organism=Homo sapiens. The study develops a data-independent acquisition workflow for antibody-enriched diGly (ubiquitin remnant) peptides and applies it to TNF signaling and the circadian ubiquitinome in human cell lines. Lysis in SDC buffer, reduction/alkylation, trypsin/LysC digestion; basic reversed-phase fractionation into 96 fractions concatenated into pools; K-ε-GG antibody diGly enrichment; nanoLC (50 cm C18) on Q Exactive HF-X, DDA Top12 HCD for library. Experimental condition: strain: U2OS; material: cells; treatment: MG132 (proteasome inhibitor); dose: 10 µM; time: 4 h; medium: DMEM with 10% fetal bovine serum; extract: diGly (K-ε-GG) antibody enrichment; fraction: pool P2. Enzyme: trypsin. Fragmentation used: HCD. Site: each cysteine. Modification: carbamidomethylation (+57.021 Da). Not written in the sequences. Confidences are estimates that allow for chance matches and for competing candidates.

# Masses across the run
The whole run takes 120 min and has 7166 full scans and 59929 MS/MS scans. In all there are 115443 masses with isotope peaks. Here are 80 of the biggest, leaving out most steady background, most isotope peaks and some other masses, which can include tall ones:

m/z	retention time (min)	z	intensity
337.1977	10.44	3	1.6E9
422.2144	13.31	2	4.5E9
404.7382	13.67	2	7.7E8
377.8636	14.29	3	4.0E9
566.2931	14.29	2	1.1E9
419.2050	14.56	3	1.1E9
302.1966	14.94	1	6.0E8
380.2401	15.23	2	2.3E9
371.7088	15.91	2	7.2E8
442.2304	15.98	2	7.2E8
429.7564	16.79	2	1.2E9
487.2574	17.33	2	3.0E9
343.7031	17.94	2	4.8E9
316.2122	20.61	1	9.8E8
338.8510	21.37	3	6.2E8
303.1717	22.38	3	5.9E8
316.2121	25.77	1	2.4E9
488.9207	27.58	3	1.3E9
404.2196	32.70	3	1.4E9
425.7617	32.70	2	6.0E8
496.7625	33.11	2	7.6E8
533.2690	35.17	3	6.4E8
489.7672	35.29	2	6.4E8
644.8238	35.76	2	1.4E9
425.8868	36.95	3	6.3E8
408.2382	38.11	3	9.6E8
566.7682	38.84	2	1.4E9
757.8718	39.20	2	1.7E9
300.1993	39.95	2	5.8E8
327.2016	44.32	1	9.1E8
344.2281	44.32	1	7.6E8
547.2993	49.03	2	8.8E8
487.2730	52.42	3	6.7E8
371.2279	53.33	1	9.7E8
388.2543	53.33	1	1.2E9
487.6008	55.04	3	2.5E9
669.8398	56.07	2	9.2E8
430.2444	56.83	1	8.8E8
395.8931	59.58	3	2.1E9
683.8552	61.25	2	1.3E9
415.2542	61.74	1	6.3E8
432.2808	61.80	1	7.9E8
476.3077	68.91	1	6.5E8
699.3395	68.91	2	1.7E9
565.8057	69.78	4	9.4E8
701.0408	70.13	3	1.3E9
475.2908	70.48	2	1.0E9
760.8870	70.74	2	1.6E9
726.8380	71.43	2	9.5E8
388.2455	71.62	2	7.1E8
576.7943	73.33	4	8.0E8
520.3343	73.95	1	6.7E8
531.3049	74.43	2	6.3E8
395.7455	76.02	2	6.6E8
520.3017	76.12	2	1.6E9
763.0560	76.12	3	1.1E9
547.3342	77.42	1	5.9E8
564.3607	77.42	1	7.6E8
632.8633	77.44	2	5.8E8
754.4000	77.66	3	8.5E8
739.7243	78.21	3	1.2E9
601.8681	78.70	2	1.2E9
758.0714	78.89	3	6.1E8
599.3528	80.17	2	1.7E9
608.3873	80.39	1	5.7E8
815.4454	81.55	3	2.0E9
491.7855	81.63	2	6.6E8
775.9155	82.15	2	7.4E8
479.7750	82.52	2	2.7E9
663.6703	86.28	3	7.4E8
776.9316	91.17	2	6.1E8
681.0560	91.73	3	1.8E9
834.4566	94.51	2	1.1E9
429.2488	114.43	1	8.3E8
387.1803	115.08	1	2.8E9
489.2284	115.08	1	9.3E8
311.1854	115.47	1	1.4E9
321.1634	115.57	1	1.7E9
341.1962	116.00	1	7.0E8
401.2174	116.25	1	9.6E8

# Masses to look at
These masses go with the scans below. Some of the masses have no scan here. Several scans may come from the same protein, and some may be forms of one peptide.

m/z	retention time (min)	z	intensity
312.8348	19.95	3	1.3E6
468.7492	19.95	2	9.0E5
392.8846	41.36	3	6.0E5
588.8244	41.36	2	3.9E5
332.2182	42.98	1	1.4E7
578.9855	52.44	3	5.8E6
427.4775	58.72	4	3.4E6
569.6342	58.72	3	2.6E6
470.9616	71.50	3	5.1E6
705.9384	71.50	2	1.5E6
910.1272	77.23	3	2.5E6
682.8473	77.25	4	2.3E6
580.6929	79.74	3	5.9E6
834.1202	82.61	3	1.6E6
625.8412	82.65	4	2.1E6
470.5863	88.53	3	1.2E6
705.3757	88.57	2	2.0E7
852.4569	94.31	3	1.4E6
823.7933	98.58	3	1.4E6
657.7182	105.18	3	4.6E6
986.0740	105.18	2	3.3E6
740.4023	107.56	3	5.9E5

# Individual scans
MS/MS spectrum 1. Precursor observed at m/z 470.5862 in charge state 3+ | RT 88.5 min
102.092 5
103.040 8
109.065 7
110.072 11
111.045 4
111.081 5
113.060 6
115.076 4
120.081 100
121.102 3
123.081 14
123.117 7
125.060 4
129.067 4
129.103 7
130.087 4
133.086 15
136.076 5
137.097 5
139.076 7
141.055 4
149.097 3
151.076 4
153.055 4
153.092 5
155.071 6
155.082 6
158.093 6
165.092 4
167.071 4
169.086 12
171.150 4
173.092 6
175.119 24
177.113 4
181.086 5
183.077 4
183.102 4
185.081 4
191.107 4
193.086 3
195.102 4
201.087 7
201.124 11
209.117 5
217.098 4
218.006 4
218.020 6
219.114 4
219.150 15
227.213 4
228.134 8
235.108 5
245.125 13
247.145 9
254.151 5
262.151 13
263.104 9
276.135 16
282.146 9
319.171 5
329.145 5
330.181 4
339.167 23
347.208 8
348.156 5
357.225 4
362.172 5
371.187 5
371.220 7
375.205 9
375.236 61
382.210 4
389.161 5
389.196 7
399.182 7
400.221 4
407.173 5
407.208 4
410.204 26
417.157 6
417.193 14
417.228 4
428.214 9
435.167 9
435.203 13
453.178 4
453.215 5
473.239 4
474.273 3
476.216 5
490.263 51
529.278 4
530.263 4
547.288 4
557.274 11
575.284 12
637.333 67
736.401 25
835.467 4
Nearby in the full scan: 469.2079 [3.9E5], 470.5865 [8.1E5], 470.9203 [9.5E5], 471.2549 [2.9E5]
Putative peptide: EAVGAFVVFDISR - very strong
Assigned peaks:
120.081 imm F
129.067 internal GA
158.093 y1-NH3
173.092 a2
175.119 y1
183.077 b2-H2O
201.087 b2
201.124 internal IS
219.114 internal AF
219.150 internal FV-CO
228.134 internal AVG
235.108 internal FD-CO
245.125 y2-NH3
247.145 internal FV
262.151 y2
263.104 internal FD
276.135 internal GAF
282.146 b3-H2O
319.171 y5++
339.167 b4-H2O
357.225 y3-H2O
362.172 internal VFD
375.205 internal VGAF
375.236 y3
400.221 a5
410.204 b5-H2O
428.214 b5
473.239 y4-NH3
490.263 y4
547.288 y10-NH3++
557.274 b6-H2O
575.284 b6
637.333 y5
736.401 y6
835.467 y7

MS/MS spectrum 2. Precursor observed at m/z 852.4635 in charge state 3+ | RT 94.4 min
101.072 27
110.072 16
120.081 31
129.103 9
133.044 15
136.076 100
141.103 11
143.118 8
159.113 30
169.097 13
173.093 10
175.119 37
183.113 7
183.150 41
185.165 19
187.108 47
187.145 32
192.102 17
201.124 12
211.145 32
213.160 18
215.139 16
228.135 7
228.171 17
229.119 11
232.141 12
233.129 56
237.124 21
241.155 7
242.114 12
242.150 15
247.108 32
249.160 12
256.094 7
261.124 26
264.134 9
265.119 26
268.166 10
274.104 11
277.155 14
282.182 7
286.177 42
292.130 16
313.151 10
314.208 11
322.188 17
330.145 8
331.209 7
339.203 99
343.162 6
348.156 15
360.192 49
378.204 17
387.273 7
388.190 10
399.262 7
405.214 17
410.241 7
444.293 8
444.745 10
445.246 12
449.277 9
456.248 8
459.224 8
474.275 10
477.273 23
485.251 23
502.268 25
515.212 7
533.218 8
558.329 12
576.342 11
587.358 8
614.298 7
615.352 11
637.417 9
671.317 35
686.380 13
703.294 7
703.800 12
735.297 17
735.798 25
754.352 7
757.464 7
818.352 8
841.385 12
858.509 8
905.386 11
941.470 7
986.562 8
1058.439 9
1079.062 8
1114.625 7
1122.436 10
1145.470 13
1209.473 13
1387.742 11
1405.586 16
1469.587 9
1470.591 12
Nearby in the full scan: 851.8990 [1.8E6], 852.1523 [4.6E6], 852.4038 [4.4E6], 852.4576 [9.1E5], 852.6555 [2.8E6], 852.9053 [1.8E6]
Putative peptide: SVVLFGVETHVCIQQTALELVGR - very strong
Assigned peaks:
101.072 imm Q
110.072 imm H
120.081 imm F
133.044 imm C(cam)
159.113 a2
169.097 b2-H2O
175.119 y1
187.108 b2
232.141 y2
268.166 b3-H2O
286.177 b3
331.209 y3
399.262 b4
444.293 y4
757.464 y7
858.509 y8
986.562 y9
1079.062 y19++
1114.625 y10
1387.742 y12
Probably mixed in: YTIVVSATASDAAPLQYLAPYSGCSM[+15.9949]GEYFR, charge 4, m/z 851.90; its peaks: b2 265.119, y2 322.188, b3 378.204, b4 477.273, y3 485.251, b5 576.342, y4 614.298, y5 671.317, y6 818.352, y7 905.386, y9 1122.436, y10 1209.473, y12 1469.587

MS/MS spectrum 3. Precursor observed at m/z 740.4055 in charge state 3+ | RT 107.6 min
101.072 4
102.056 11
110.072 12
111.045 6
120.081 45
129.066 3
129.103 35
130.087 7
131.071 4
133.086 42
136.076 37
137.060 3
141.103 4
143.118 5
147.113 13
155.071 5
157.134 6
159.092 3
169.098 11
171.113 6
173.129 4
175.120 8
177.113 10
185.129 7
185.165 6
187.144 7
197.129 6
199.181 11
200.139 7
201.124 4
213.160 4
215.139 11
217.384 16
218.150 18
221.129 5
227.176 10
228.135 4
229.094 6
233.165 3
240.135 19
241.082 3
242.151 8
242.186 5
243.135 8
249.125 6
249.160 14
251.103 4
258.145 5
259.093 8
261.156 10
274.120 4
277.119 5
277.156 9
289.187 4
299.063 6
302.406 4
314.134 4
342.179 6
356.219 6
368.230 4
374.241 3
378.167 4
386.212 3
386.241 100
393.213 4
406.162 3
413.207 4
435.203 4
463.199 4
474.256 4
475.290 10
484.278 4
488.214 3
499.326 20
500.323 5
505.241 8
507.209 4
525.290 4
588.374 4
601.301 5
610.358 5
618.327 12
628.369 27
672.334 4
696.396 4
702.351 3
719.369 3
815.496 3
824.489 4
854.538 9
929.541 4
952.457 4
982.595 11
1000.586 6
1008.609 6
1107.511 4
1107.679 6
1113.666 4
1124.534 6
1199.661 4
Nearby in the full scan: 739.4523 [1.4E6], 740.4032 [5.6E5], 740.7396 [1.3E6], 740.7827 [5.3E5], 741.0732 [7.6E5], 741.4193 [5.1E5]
Putative peptide: LYNNITFEELGALLEIPAAK - very strong
Assigned peaks:
101.072 internal GA-CO
102.056 imm E
120.081 imm F
129.066 internal GA
129.103 y1-H2O
130.087 y1-NH3
136.076 imm Y
141.103 internal PA-CO
143.118 internal LG-CO
147.113 y1
157.134 internal AL-CO
169.098 internal PA
171.113 internal LG
185.129 internal AL
187.144 internal IT-CO
197.129 internal IT-H2O
199.181 internal LL-CO
200.139 y2-H2O
201.124 y2-NH3
215.139 internal IT
218.150 y2
221.129 internal TF-CO
227.176 internal LL
228.135 internal NI
229.094 internal NN
240.135 internal PAA
241.082 internal EE-H2O
242.151 internal LGA
243.135 internal EL
249.125 internal TF
249.160 a2
259.093 internal EE
277.119 internal FE
277.156 b2
289.187 y3
342.179 internal NNI
356.219 internal LLE
368.230 y4-H2O
378.167 internal TFE
386.241 y4
406.162 internal FEE
488.214 b4-NH3
499.326 y5
505.241 b4
507.209 internal TFEE
601.301 b5-NH3
610.358 y6-H2O
618.327 b5
628.369 y6
702.351 b6-NH3
719.369 b6
854.538 y8
982.595 y10
1107.511 b9-NH3
1124.534 b9

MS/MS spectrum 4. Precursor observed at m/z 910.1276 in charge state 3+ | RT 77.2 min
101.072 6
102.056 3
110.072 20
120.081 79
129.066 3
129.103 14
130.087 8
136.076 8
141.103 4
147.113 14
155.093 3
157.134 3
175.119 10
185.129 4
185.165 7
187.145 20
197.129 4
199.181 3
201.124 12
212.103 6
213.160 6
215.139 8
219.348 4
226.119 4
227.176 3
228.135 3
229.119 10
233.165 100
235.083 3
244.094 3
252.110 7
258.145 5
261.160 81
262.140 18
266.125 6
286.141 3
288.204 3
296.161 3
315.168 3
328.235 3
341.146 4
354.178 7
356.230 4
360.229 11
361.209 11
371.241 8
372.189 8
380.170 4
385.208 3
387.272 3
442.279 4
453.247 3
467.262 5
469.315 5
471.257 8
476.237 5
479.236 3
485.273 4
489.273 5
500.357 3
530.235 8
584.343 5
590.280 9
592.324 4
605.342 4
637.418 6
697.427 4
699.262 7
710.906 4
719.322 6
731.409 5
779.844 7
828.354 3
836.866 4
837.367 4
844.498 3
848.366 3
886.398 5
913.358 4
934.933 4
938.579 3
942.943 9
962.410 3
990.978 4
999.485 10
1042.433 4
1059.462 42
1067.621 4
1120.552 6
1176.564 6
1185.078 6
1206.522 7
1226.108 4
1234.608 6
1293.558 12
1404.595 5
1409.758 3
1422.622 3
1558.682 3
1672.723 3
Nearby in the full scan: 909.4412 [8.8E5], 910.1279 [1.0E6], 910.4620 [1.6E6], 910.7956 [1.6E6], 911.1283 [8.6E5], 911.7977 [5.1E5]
Putative peptide: FLVEK[+114.0429]ILVNHQSFPNEENDVDK - very strong
Assigned peaks:
101.072 imm Q
102.056 imm E
110.072 imm H
120.081 imm F
129.103 y1-H2O
130.087 y1-NH3
147.113 y1
185.165 internal LV-CO
199.181 internal IL-CO
201.124 internal VE-CO
212.103 internal PN
213.160 internal LV
227.176 internal IL
229.119 internal VE
233.165 a2
244.094 internal NE
252.110 internal NH
261.160 b2
262.140 y2
266.125 internal HQ
328.235 internal K[+114.0429]I-CO
341.146 internal PNE
354.178 internal EK[+114.0429]-H2O
356.230 internal K[+114.0429]I
360.229 b3
361.209 y3
372.189 internal EK[+114.0429]
380.170 internal NHQ
467.262 internal EK[+114.0429]I-H2O
469.315 internal K[+114.0429]IL
471.257 b4-H2O
476.237 y4
479.236 internal VNHQ
485.273 internal EK[+114.0429]I
489.273 b4
530.235 y9++
584.343 internal LVEK[+114.0429]
590.280 y5
699.262 internal PNEEND
719.322 y6
731.409 b5
779.844 y13++
828.354 y14-NH3++
836.866 y14++
837.367 y14++ isotope
844.498 b6
848.366 y7
886.398 y15++
942.943 y16++
962.410 y8
990.978 y17-NH3++
999.485 y17++
1042.433 y9-NH3
1059.462 y9
1120.552 y18++
1176.564 y19-NH3++
1185.078 y19++
1206.522 y10
1234.608 y20++
1293.558 y11
1404.595 y12-NH3
1558.682 y13
1672.723 y14

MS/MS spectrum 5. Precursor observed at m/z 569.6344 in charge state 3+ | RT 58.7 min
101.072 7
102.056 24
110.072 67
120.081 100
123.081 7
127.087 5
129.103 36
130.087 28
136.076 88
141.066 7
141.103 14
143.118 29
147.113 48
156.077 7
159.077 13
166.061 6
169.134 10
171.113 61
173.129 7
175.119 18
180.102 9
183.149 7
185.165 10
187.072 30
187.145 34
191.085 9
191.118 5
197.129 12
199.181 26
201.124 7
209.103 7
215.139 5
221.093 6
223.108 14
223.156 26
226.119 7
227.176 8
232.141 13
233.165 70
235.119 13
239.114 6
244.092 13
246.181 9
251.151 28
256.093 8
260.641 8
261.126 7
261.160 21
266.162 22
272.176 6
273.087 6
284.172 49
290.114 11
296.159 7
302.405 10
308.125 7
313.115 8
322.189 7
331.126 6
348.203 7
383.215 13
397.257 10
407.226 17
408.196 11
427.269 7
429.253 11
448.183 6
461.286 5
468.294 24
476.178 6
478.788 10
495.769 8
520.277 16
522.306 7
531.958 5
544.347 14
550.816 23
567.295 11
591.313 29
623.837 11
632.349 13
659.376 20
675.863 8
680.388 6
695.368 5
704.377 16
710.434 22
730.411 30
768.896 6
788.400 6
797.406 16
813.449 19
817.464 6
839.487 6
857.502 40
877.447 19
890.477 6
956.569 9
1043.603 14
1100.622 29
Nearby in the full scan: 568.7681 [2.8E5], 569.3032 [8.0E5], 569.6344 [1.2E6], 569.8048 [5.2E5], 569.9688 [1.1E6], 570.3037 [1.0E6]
Putative peptide: LGEGSYGSVFK[+114.0429]AIHK - very strong
Assigned peaks:
102.056 imm E
110.072 imm H
120.081 imm F
129.103 y1-H2O
130.087 y1-NH3
136.076 imm Y
143.118 a2
147.113 y1
159.077 internal GE-CO
171.113 b2
187.072 internal GE
221.093 internal YG
223.156 internal IH-CO
244.092 internal GEG
251.151 internal IH
266.162 y2-H2O
284.172 y2
290.114 internal GSY-H2O
308.125 internal GSY
322.189 internal AIH
331.126 internal GEGS
397.257 y3
427.269 internal K[+114.0429]AI
429.253 y6++
468.294 y4
478.788 y7++
522.306 y8++
550.816 y9++
623.837 y10-NH3++
632.349 y10++
675.863 y11++
695.368 y12-H2O++
704.377 y12++
710.434 y5
768.896 y13++
788.400 y14-H2O++
797.406 y14++
857.502 y6
956.569 y7
1043.603 y8
1100.622 y9
Probably mixed in: LPHIIGGSDLIAHHAR, charge 3, m/z 569.65; its peaks: y1 175.119, b3 348.203, y3 383.215, b4 461.286, y4 520.277, y5 591.313, b9 890.477

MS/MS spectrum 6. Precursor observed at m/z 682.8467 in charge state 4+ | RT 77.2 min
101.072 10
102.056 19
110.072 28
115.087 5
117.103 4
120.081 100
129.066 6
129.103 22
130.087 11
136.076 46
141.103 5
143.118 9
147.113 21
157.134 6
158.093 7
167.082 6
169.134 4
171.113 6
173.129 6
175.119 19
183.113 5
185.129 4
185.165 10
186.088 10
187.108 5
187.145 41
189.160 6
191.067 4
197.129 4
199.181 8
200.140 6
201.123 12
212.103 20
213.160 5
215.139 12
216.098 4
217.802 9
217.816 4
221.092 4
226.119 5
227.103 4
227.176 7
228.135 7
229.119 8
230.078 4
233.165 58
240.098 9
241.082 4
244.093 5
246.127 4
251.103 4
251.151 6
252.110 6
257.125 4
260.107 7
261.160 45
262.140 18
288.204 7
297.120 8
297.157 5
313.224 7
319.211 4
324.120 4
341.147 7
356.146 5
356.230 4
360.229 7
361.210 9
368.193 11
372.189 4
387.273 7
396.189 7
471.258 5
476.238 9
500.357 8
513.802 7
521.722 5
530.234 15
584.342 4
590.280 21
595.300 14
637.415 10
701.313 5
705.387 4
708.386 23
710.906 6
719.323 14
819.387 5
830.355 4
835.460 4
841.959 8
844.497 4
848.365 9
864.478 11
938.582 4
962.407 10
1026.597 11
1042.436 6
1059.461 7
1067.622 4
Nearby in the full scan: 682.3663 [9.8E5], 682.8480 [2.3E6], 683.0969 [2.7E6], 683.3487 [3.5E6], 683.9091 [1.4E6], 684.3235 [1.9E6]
The same neutral mass as scan 4, in a different charge state and at about the same time. The peaks in common include scan 4's y3, y4, y5, y6, y7, y8, y9 and y9++.
Putative peptide: FLVEK[+114.0429]ILVNHQSFPNEENDVDK - very strong
Assigned peaks:
101.072 imm Q
102.056 imm E
110.072 imm H
120.081 imm F
129.103 y1-H2O
130.087 y1-NH3
147.113 y1
233.165 a2
261.160 b2
262.140 y2
341.147 internal PNE
360.229 b3
361.210 y3
471.258 b4-H2O
476.238 y4
521.722 y9-NH3++
530.234 y9++
584.342 internal LVEK[+114.0429]
590.280 y5
701.313 y6-H2O
719.323 y6
830.355 y7-H2O
835.460 b13++
844.497 b6
848.365 y7
962.407 y8
1042.436 y9-NH3
1059.461 y9

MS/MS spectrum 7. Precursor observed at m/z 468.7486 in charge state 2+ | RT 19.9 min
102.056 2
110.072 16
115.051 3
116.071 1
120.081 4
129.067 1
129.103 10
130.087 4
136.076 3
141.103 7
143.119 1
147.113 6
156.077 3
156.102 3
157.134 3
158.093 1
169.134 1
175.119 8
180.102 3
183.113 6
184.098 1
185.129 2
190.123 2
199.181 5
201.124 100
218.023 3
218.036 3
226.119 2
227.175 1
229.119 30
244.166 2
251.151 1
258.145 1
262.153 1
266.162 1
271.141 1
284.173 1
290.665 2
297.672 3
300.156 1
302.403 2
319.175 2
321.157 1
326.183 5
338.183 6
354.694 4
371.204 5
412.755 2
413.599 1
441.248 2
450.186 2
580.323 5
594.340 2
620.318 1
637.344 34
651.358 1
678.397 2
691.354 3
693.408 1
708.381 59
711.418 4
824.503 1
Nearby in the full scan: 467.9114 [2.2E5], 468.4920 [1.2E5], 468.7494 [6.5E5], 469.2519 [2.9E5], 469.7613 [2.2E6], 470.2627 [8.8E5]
Putative peptide: DLAGK[+114.0429]YR - strong
Assigned peaks:
129.067 internal AG
136.076 imm Y
157.134 internal LA-CO
158.093 y1-NH3
175.119 y1
185.129 internal LA
201.124 a2
229.119 b2
300.156 b3
319.175 y4++
321.157 y2-NH3
338.183 y2
354.694 y5++
371.204 internal AGK[+114.0429]
580.323 y3
620.318 y4-NH3
637.344 y4
691.354 y5-NH3
708.381 y5

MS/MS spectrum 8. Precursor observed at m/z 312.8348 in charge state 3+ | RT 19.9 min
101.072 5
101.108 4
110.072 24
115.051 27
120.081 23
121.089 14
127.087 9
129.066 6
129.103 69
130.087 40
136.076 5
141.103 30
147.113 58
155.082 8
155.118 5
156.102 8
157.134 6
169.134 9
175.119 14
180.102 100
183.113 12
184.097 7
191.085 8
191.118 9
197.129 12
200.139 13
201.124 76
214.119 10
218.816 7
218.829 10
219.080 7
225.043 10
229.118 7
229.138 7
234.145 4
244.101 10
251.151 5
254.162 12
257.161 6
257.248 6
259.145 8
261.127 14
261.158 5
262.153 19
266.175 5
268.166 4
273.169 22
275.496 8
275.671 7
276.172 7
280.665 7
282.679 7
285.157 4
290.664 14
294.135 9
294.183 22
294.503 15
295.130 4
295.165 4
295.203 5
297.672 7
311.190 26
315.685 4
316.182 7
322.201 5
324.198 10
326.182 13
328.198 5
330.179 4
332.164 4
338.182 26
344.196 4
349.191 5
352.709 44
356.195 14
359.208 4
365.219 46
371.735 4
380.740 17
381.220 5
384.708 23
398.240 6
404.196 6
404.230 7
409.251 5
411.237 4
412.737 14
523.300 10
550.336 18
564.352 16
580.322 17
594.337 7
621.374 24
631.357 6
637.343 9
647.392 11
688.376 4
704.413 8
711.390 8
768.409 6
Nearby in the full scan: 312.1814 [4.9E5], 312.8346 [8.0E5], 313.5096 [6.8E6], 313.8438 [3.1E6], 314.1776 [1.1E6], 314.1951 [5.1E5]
Same neutral mass as scan 7, at another charge and at about the same time. Recurring here: that scan's b2, y1, y2, y3 and y4.
Putative peptide: DLAGK[+114.0429]YR - strong
Assigned peaks:
136.076 imm Y
175.119 y1
201.124 a2
229.118 b2
290.664 y3++
338.182 y2
411.237 y6++
580.322 y3
637.343 y4

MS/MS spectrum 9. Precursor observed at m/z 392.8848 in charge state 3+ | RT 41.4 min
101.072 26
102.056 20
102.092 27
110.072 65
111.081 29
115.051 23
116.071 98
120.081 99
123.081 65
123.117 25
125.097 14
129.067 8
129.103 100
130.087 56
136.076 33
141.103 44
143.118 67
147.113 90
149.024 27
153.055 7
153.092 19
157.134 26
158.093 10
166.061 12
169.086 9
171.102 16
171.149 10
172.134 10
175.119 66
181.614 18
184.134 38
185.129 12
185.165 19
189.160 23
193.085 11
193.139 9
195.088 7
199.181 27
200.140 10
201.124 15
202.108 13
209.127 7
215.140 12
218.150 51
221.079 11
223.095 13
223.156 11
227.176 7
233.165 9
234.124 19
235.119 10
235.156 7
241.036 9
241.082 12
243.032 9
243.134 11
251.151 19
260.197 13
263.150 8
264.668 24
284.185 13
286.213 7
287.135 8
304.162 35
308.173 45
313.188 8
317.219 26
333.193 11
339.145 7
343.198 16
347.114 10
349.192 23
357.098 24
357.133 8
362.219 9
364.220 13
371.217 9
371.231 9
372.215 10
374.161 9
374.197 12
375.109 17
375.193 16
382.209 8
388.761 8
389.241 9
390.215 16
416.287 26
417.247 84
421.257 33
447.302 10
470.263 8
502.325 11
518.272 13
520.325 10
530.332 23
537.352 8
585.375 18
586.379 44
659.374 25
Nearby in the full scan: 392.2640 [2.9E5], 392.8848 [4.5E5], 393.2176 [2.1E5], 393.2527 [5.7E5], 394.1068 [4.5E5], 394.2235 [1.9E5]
Putative peptide: K[+114.0429]FQEILER - very strong
Assigned peaks:
101.072 imm Q
102.056 imm E
120.081 imm F
158.093 y1-NH3
175.119 y1
209.127 y3++
263.150 y6+++
287.135 y2-NH3
304.162 y2
362.219 a2
390.215 b2
417.247 y3
518.272 b3
530.332 y4
659.374 y5

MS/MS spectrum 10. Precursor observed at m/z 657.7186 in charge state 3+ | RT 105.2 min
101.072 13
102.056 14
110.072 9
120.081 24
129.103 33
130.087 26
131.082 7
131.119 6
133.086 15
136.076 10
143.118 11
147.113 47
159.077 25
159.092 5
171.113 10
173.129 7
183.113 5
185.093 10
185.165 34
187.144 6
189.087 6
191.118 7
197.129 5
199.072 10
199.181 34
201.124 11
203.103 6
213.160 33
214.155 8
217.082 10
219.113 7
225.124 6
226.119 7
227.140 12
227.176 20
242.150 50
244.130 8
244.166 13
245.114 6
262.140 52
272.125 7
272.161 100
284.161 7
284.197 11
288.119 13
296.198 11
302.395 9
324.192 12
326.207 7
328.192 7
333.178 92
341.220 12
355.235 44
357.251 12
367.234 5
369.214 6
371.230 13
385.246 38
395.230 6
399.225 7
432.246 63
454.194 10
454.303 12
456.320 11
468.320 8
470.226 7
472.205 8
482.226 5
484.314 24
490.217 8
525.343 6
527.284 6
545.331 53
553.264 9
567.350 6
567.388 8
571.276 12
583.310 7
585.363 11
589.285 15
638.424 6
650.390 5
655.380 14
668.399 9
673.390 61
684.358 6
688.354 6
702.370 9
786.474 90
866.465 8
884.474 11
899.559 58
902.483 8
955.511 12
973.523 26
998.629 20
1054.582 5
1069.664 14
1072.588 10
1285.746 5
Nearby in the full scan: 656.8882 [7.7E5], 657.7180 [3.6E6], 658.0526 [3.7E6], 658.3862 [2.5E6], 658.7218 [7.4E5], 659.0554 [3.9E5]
Putative peptide: TGIIVTTSEAVLLQLVADK - very strong
Assigned peaks:
101.072 imm Q
102.056 imm E
129.103 y1-H2O
130.087 y1-NH3
131.082 a2
143.118 internal GI-CO
147.113 y1
159.077 b2
171.113 internal GI
173.129 internal VT-CO
183.113 internal VT-H2O
185.093 internal TT-H2O
185.165 internal IV-CO
189.087 internal TS
199.072 internal SE-H2O
199.181 internal II-CO
201.124 internal VT
203.103 internal TT
213.160 internal IV
214.155 internal LQ-CO
217.082 internal SE
227.176 internal II
242.150 internal LQ
244.130 y2-H2O
244.166 a3
245.114 y2-NH3
262.140 y2
272.161 b3
284.197 internal GII
288.119 internal SEA
328.192 y6-H2O++
333.178 y3
341.220 internal QLV
355.235 internal LLQ
357.251 a4
367.234 b4-H2O
385.246 b4
399.225 internal LVAD
432.246 y4
454.303 internal VLLQ
456.320 a5
468.320 internal LLQL
484.314 b5
545.331 y5
567.350 b6-H2O
585.363 b6
655.380 y6-H2O
668.399 b7-H2O
673.390 y6
786.474 y7
884.474 b9-H2O
899.559 y8
902.483 b9
955.511 b10-H2O
973.523 b10
998.629 y9
1054.582 b11-H2O
1069.664 y10
1072.588 b11
1285.746 y12

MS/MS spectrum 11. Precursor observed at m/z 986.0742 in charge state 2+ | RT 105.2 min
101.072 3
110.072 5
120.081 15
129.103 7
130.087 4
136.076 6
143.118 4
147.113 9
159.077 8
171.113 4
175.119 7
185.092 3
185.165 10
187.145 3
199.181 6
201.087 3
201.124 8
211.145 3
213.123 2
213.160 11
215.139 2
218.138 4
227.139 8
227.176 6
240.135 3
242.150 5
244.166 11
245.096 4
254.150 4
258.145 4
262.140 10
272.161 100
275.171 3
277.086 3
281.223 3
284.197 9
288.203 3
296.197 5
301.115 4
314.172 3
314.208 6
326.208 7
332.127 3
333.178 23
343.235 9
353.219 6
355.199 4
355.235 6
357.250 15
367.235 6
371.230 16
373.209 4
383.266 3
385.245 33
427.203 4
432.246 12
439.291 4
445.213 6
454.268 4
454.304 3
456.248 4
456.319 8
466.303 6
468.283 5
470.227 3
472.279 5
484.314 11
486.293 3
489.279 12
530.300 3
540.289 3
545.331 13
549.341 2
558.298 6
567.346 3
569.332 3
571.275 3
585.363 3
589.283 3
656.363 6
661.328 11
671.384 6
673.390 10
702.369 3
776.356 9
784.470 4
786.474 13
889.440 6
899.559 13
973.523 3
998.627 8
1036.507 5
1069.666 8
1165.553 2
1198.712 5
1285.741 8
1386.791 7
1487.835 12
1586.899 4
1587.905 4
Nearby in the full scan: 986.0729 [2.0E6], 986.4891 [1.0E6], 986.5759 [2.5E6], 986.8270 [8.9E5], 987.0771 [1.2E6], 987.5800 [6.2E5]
The same neutral mass as scan 10, in a different charge state and at about the same time. Recurring here: scan 10's y4, y5, y6, y7, y8, y9, y10 and y12.
Putative peptide: TGIIVTTSEAVLLQLVADK - very strong
Assigned peaks:
101.072 imm Q
129.103 y1-H2O
130.087 y1-NH3
143.118 internal GI-CO
147.113 y1
159.077 b2
171.113 internal GI
185.165 internal IV-CO
199.181 internal II-CO
201.087 internal EA
201.124 internal VT
213.160 internal IV
227.176 internal II
242.150 internal LQ
244.166 a3
254.150 b3-H2O
262.140 y2
272.161 b3
284.197 internal GII
296.197 internal IVT-H2O
314.208 internal IVT
333.178 y3
355.235 internal LLQ
357.250 a4
367.235 b4-H2O
383.266 internal GIIV
385.245 b4
432.246 y4
454.304 internal VLLQ
456.319 a5
466.303 b5-H2O
484.314 b5
545.331 y5
567.346 b6-H2O
585.363 b6
656.363 y6-NH3
673.390 y6
786.474 y7
899.559 y8
973.523 b10
998.627 y9
1069.666 y10
1198.712 y11
1285.741 y12
1386.791 y13
1487.835 y14
1586.899 y15
1587.905 y15 isotope

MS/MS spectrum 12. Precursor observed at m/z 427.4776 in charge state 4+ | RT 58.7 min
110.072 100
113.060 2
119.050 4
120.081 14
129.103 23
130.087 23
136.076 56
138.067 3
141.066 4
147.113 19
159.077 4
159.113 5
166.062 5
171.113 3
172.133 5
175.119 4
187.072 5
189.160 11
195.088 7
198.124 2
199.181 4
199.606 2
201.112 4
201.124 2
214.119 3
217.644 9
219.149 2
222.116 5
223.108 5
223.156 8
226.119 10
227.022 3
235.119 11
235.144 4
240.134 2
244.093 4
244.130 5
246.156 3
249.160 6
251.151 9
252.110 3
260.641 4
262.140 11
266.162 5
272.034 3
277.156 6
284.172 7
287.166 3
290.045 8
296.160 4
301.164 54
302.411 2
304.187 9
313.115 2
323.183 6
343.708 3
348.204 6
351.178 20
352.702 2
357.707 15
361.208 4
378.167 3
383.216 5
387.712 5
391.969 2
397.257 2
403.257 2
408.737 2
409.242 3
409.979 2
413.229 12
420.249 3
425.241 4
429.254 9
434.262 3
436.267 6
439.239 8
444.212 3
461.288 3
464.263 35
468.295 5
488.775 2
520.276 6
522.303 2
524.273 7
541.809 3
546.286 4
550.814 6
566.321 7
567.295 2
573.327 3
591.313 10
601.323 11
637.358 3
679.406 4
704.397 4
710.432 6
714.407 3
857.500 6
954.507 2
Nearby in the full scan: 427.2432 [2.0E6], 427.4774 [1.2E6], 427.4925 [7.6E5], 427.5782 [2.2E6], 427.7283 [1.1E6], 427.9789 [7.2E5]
The same neutral mass as scan 5, at another charge and at about the same time. Shared peaks include scan 5's y2, y3, y4, y5, y6, y6++, y8++ and y9++.
Putative peptide: LGEGSYGSVFK[+114.0429]AIHK - very strong
Assigned peaks:
110.072 imm H
120.081 imm F
129.103 y1-H2O
130.087 y1-NH3
136.076 imm Y
147.113 y1
171.113 b2
226.119 internal GSV-H2O
244.093 internal GEG
244.130 internal GSV
266.162 y2-H2O
284.172 y2
397.257 y3
429.254 y6++
444.212 b5
468.295 y4
522.303 y8++
541.809 y9-H2O++
550.814 y9++
710.432 y5
857.500 y6
Probably mixed in: LPHIIGGSDLIAHHAR, charge 4, m/z 427.49; its peaks: y1 175.119, y2 246.156, b3 348.204, y3 383.216, b4 461.288, y4 520.276, y5 591.313, y6 704.397

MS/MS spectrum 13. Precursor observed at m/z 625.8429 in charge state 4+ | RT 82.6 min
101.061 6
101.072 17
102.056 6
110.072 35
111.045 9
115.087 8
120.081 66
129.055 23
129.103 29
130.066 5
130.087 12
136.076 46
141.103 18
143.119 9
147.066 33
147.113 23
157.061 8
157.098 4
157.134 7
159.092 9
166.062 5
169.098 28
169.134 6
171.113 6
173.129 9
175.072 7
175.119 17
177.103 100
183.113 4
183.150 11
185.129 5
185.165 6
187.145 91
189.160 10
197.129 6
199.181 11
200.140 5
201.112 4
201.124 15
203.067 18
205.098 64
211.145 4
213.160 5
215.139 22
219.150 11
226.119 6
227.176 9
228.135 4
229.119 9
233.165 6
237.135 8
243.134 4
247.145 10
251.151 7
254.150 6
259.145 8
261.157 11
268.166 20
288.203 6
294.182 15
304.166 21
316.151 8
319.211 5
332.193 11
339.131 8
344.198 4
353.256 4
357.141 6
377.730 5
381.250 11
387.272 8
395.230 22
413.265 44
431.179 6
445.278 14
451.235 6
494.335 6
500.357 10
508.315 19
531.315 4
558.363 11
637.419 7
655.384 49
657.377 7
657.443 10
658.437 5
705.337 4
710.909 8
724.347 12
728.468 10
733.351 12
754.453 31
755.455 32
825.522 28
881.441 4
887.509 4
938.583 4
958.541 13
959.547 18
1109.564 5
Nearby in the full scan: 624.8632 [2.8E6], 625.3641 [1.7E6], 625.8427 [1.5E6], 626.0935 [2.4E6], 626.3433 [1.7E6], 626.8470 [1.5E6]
Putative peptide: SDLDSK[+114.0429]VHLPN[+0.9840]GSPIPAVLLANK - strong
Assigned peaks:
110.072 imm H
129.103 y1-H2O
130.087 y1-NH3
147.113 y1
175.072 a2
203.067 b2
261.157 y2
316.151 b3
332.193 y3
413.265 y8++
431.179 b4
445.278 y4
558.363 y5
724.347 b13-H2O++
728.468 y7
733.351 b13++
825.522 y8
1109.564 b9

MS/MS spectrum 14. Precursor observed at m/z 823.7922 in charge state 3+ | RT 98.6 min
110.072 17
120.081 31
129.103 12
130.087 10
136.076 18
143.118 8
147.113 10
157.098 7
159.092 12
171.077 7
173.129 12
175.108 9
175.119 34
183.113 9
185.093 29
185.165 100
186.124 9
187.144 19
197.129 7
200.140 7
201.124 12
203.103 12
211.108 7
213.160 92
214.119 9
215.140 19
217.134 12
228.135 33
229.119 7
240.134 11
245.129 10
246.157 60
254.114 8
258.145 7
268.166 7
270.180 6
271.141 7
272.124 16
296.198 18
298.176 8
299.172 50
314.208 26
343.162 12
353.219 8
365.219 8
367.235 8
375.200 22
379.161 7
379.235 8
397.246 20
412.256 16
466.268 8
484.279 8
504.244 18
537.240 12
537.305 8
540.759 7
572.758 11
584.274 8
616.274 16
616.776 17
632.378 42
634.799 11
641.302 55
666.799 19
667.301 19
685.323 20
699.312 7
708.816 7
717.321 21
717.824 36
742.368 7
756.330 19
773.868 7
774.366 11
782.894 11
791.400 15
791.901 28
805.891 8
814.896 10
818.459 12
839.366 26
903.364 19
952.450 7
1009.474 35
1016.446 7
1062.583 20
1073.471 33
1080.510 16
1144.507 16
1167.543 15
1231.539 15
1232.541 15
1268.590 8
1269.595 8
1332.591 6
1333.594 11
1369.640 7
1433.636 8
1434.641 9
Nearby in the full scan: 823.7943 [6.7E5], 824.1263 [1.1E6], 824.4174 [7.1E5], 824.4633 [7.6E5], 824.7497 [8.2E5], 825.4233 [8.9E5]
Putative peptide: INALIK[+114.0429]AAGVNVEPFWPGLFAK - strong
Assigned peaks:
120.081 imm F
129.103 y1-H2O
130.087 y1-NH3
147.113 y1
159.092 imm W
183.113 y3++
200.140 a2
201.124 y2-NH3
211.108 b2-NH3
228.135 b2
268.166 y5++
299.172 b3
365.219 y3
412.256 b4
632.378 y6
818.459 y7
1062.583 y9

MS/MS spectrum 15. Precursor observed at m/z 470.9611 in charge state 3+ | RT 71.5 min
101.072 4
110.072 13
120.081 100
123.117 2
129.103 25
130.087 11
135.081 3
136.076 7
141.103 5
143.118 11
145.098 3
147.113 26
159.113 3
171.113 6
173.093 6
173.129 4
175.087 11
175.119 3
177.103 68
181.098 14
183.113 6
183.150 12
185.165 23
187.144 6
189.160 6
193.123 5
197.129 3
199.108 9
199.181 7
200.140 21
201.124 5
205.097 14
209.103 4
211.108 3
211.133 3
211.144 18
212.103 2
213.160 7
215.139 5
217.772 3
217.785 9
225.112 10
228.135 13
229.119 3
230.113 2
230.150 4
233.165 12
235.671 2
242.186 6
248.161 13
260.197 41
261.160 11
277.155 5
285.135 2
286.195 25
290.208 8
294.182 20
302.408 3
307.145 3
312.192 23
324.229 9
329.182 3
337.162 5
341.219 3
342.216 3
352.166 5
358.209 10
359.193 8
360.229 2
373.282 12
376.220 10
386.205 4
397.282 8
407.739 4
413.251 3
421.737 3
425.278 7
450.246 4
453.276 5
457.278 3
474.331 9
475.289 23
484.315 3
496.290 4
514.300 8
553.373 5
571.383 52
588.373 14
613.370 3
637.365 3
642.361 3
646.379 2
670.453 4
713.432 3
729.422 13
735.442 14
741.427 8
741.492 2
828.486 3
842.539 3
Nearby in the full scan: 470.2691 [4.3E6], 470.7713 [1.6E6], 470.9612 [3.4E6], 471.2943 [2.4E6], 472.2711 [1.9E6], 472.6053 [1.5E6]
Putative peptide: NLK[+114.0429]VTAVPTLLK - very strong
Assigned peaks:
129.103 y1-H2O
130.087 y1-NH3
147.113 y1
187.144 y3++
200.140 a2
211.108 b2-NH3
228.135 b2
242.186 y2-H2O
260.197 y2
286.195 y5++
294.182 internal PTL-H2O
312.192 internal PTL
373.282 y3
425.278 internal PTLL
474.331 y4
514.300 internal K[+114.0429]VTA
553.373 y5-H2O
571.383 y5
670.453 y6
713.432 a6
741.427 b6
741.492 y7
842.539 y8
Probably mixed in: GFFLVQTK, charge 2, m/z 470.27; its peaks: b2 205.097, y2 248.161, b3 352.166, y3 376.220, y4 475.289, y5 588.373, y6 735.442

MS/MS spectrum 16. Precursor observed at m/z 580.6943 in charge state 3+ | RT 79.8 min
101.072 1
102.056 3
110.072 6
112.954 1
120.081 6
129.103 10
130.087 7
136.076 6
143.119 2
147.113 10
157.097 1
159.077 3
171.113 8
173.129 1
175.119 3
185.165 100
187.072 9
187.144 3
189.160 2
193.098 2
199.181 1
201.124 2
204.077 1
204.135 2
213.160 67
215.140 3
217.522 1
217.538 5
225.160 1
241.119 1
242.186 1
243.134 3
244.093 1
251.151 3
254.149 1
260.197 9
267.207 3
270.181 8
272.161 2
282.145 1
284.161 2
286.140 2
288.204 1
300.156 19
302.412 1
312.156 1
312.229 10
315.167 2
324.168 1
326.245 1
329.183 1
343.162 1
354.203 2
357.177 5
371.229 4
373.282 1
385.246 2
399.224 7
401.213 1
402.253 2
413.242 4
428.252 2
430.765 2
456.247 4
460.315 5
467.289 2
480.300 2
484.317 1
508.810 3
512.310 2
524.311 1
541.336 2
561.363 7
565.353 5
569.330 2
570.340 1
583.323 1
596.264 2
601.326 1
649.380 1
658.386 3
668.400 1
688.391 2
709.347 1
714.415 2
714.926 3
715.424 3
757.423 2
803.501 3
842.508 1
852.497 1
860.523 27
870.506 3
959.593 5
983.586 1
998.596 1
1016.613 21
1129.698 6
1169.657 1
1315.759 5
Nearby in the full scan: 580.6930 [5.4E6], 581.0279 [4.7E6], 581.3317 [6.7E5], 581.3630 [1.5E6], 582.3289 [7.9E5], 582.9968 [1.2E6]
Putative peptide: VLVIGELGVGK[+114.0429]TSIIK - very strong
Assigned peaks:
102.056 imm E
129.103 y1-H2O
130.087 y1-NH3
143.119 internal IG-CO
147.113 y1
157.097 internal GV
159.077 internal GE-CO
171.113 internal IG
173.129 internal SI-CO
185.165 a2
187.072 internal GE
187.144 y3++
201.124 internal SI
213.160 b2
215.140 internal EL-CO
242.186 y2-H2O
243.134 internal EL
260.197 y2
270.181 internal VIG
282.145 internal IGE-H2O
300.156 internal IGE
312.229 b3
326.245 internal LVI
357.177 internal GELG
373.282 y3
399.224 internal VIGE
401.213 internal GK[+114.0429]T
402.253 y6++
413.242 internal IGEL
430.765 y7++
460.315 y4
480.300 y8++
508.810 y9++
561.363 y5
565.353 y10++
649.380 y12-H2O++
658.386 y12++
714.926 y13++
715.424 y13++ isotope
803.501 y6
842.508 y7-H2O
860.523 y7
959.593 y8
998.596 y9-H2O
1016.613 y9
1129.698 y10
1315.759 y12

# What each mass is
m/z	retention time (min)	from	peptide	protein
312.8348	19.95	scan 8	DLAGK[+114.0429]YR	COPS4
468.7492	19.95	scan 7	DLAGK[+114.0429]YR	COPS4
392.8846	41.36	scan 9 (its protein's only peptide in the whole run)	K[+114.0429]FQEILER	TCP11L1 (rests on one peptide)
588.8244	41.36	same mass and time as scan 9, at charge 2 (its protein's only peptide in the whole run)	K[+114.0429]FQEILER	TCP11L1 (rests on one peptide)
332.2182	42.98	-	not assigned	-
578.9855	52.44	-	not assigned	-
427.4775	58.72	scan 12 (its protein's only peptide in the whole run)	LGEGSYGSVFK[+114.0429]AIHK	STK3 (rests on one peptide)
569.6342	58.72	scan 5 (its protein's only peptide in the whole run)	LGEGSYGSVFK[+114.0429]AIHK	STK3 (rests on one peptide)
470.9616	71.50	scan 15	NLK[+114.0429]VTAVPTLLK	TXNDC17
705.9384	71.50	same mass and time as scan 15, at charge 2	NLK[+114.0429]VTAVPTLLK	TXNDC17
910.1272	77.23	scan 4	FLVEK[+114.0429]ILVNHQSFPNEENDVDK	RAB32
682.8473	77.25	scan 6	FLVEK[+114.0429]ILVNHQSFPNEENDVDK	RAB32
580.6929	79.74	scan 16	VLVIGELGVGK[+114.0429]TSIIK	RAB32
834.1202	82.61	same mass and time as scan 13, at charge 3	SDLDSK[+114.0429]VHLPN[+0.9840]GSPIPAVLLANK	RAB32
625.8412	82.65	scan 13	SDLDSK[+114.0429]VHLPN[+0.9840]GSPIPAVLLANK	RAB32
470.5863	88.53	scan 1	EAVGAFVVFDISR	RAB32
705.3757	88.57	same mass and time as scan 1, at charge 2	EAVGAFVVFDISR	RAB32
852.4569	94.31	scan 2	SVVLFGVETHVCIQQTALELVGR	ISOC1
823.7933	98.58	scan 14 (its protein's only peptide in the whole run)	INALIK[+114.0429]AAGVNVEPFWPGLFAK	RPLP1 (rests on one peptide)
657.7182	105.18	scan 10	TGIIVTTSEAVLLQLVADK	ISOC1
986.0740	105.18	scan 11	TGIIVTTSEAVLLQLVADK	ISOC1
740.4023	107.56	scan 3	LYNNITFEELGALLEIPAAK	COPS4

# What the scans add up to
- Scans 1, 4, 6, 13 and 16: 4 peptides of Ras-related protein Rab-32 (RAB32, Q13637). These scans cover residues 28-43, 98-110, 122-144 and 187-208 of its 225 residues.
- Scans 2, 10 and 11: 2 peptides of Isochorismatase domain-containing protein 1 (ISOC1, Q96CN7). These scans cover residues 204-226 and 255-273 of its 298 residues.
- Scans 3, 7 and 8: 2 peptides of COP9 signalosome complex subunit 4 (COPS4, Q9BT78). These scans cover residues 21-27 and 315-334 of its 406 residues.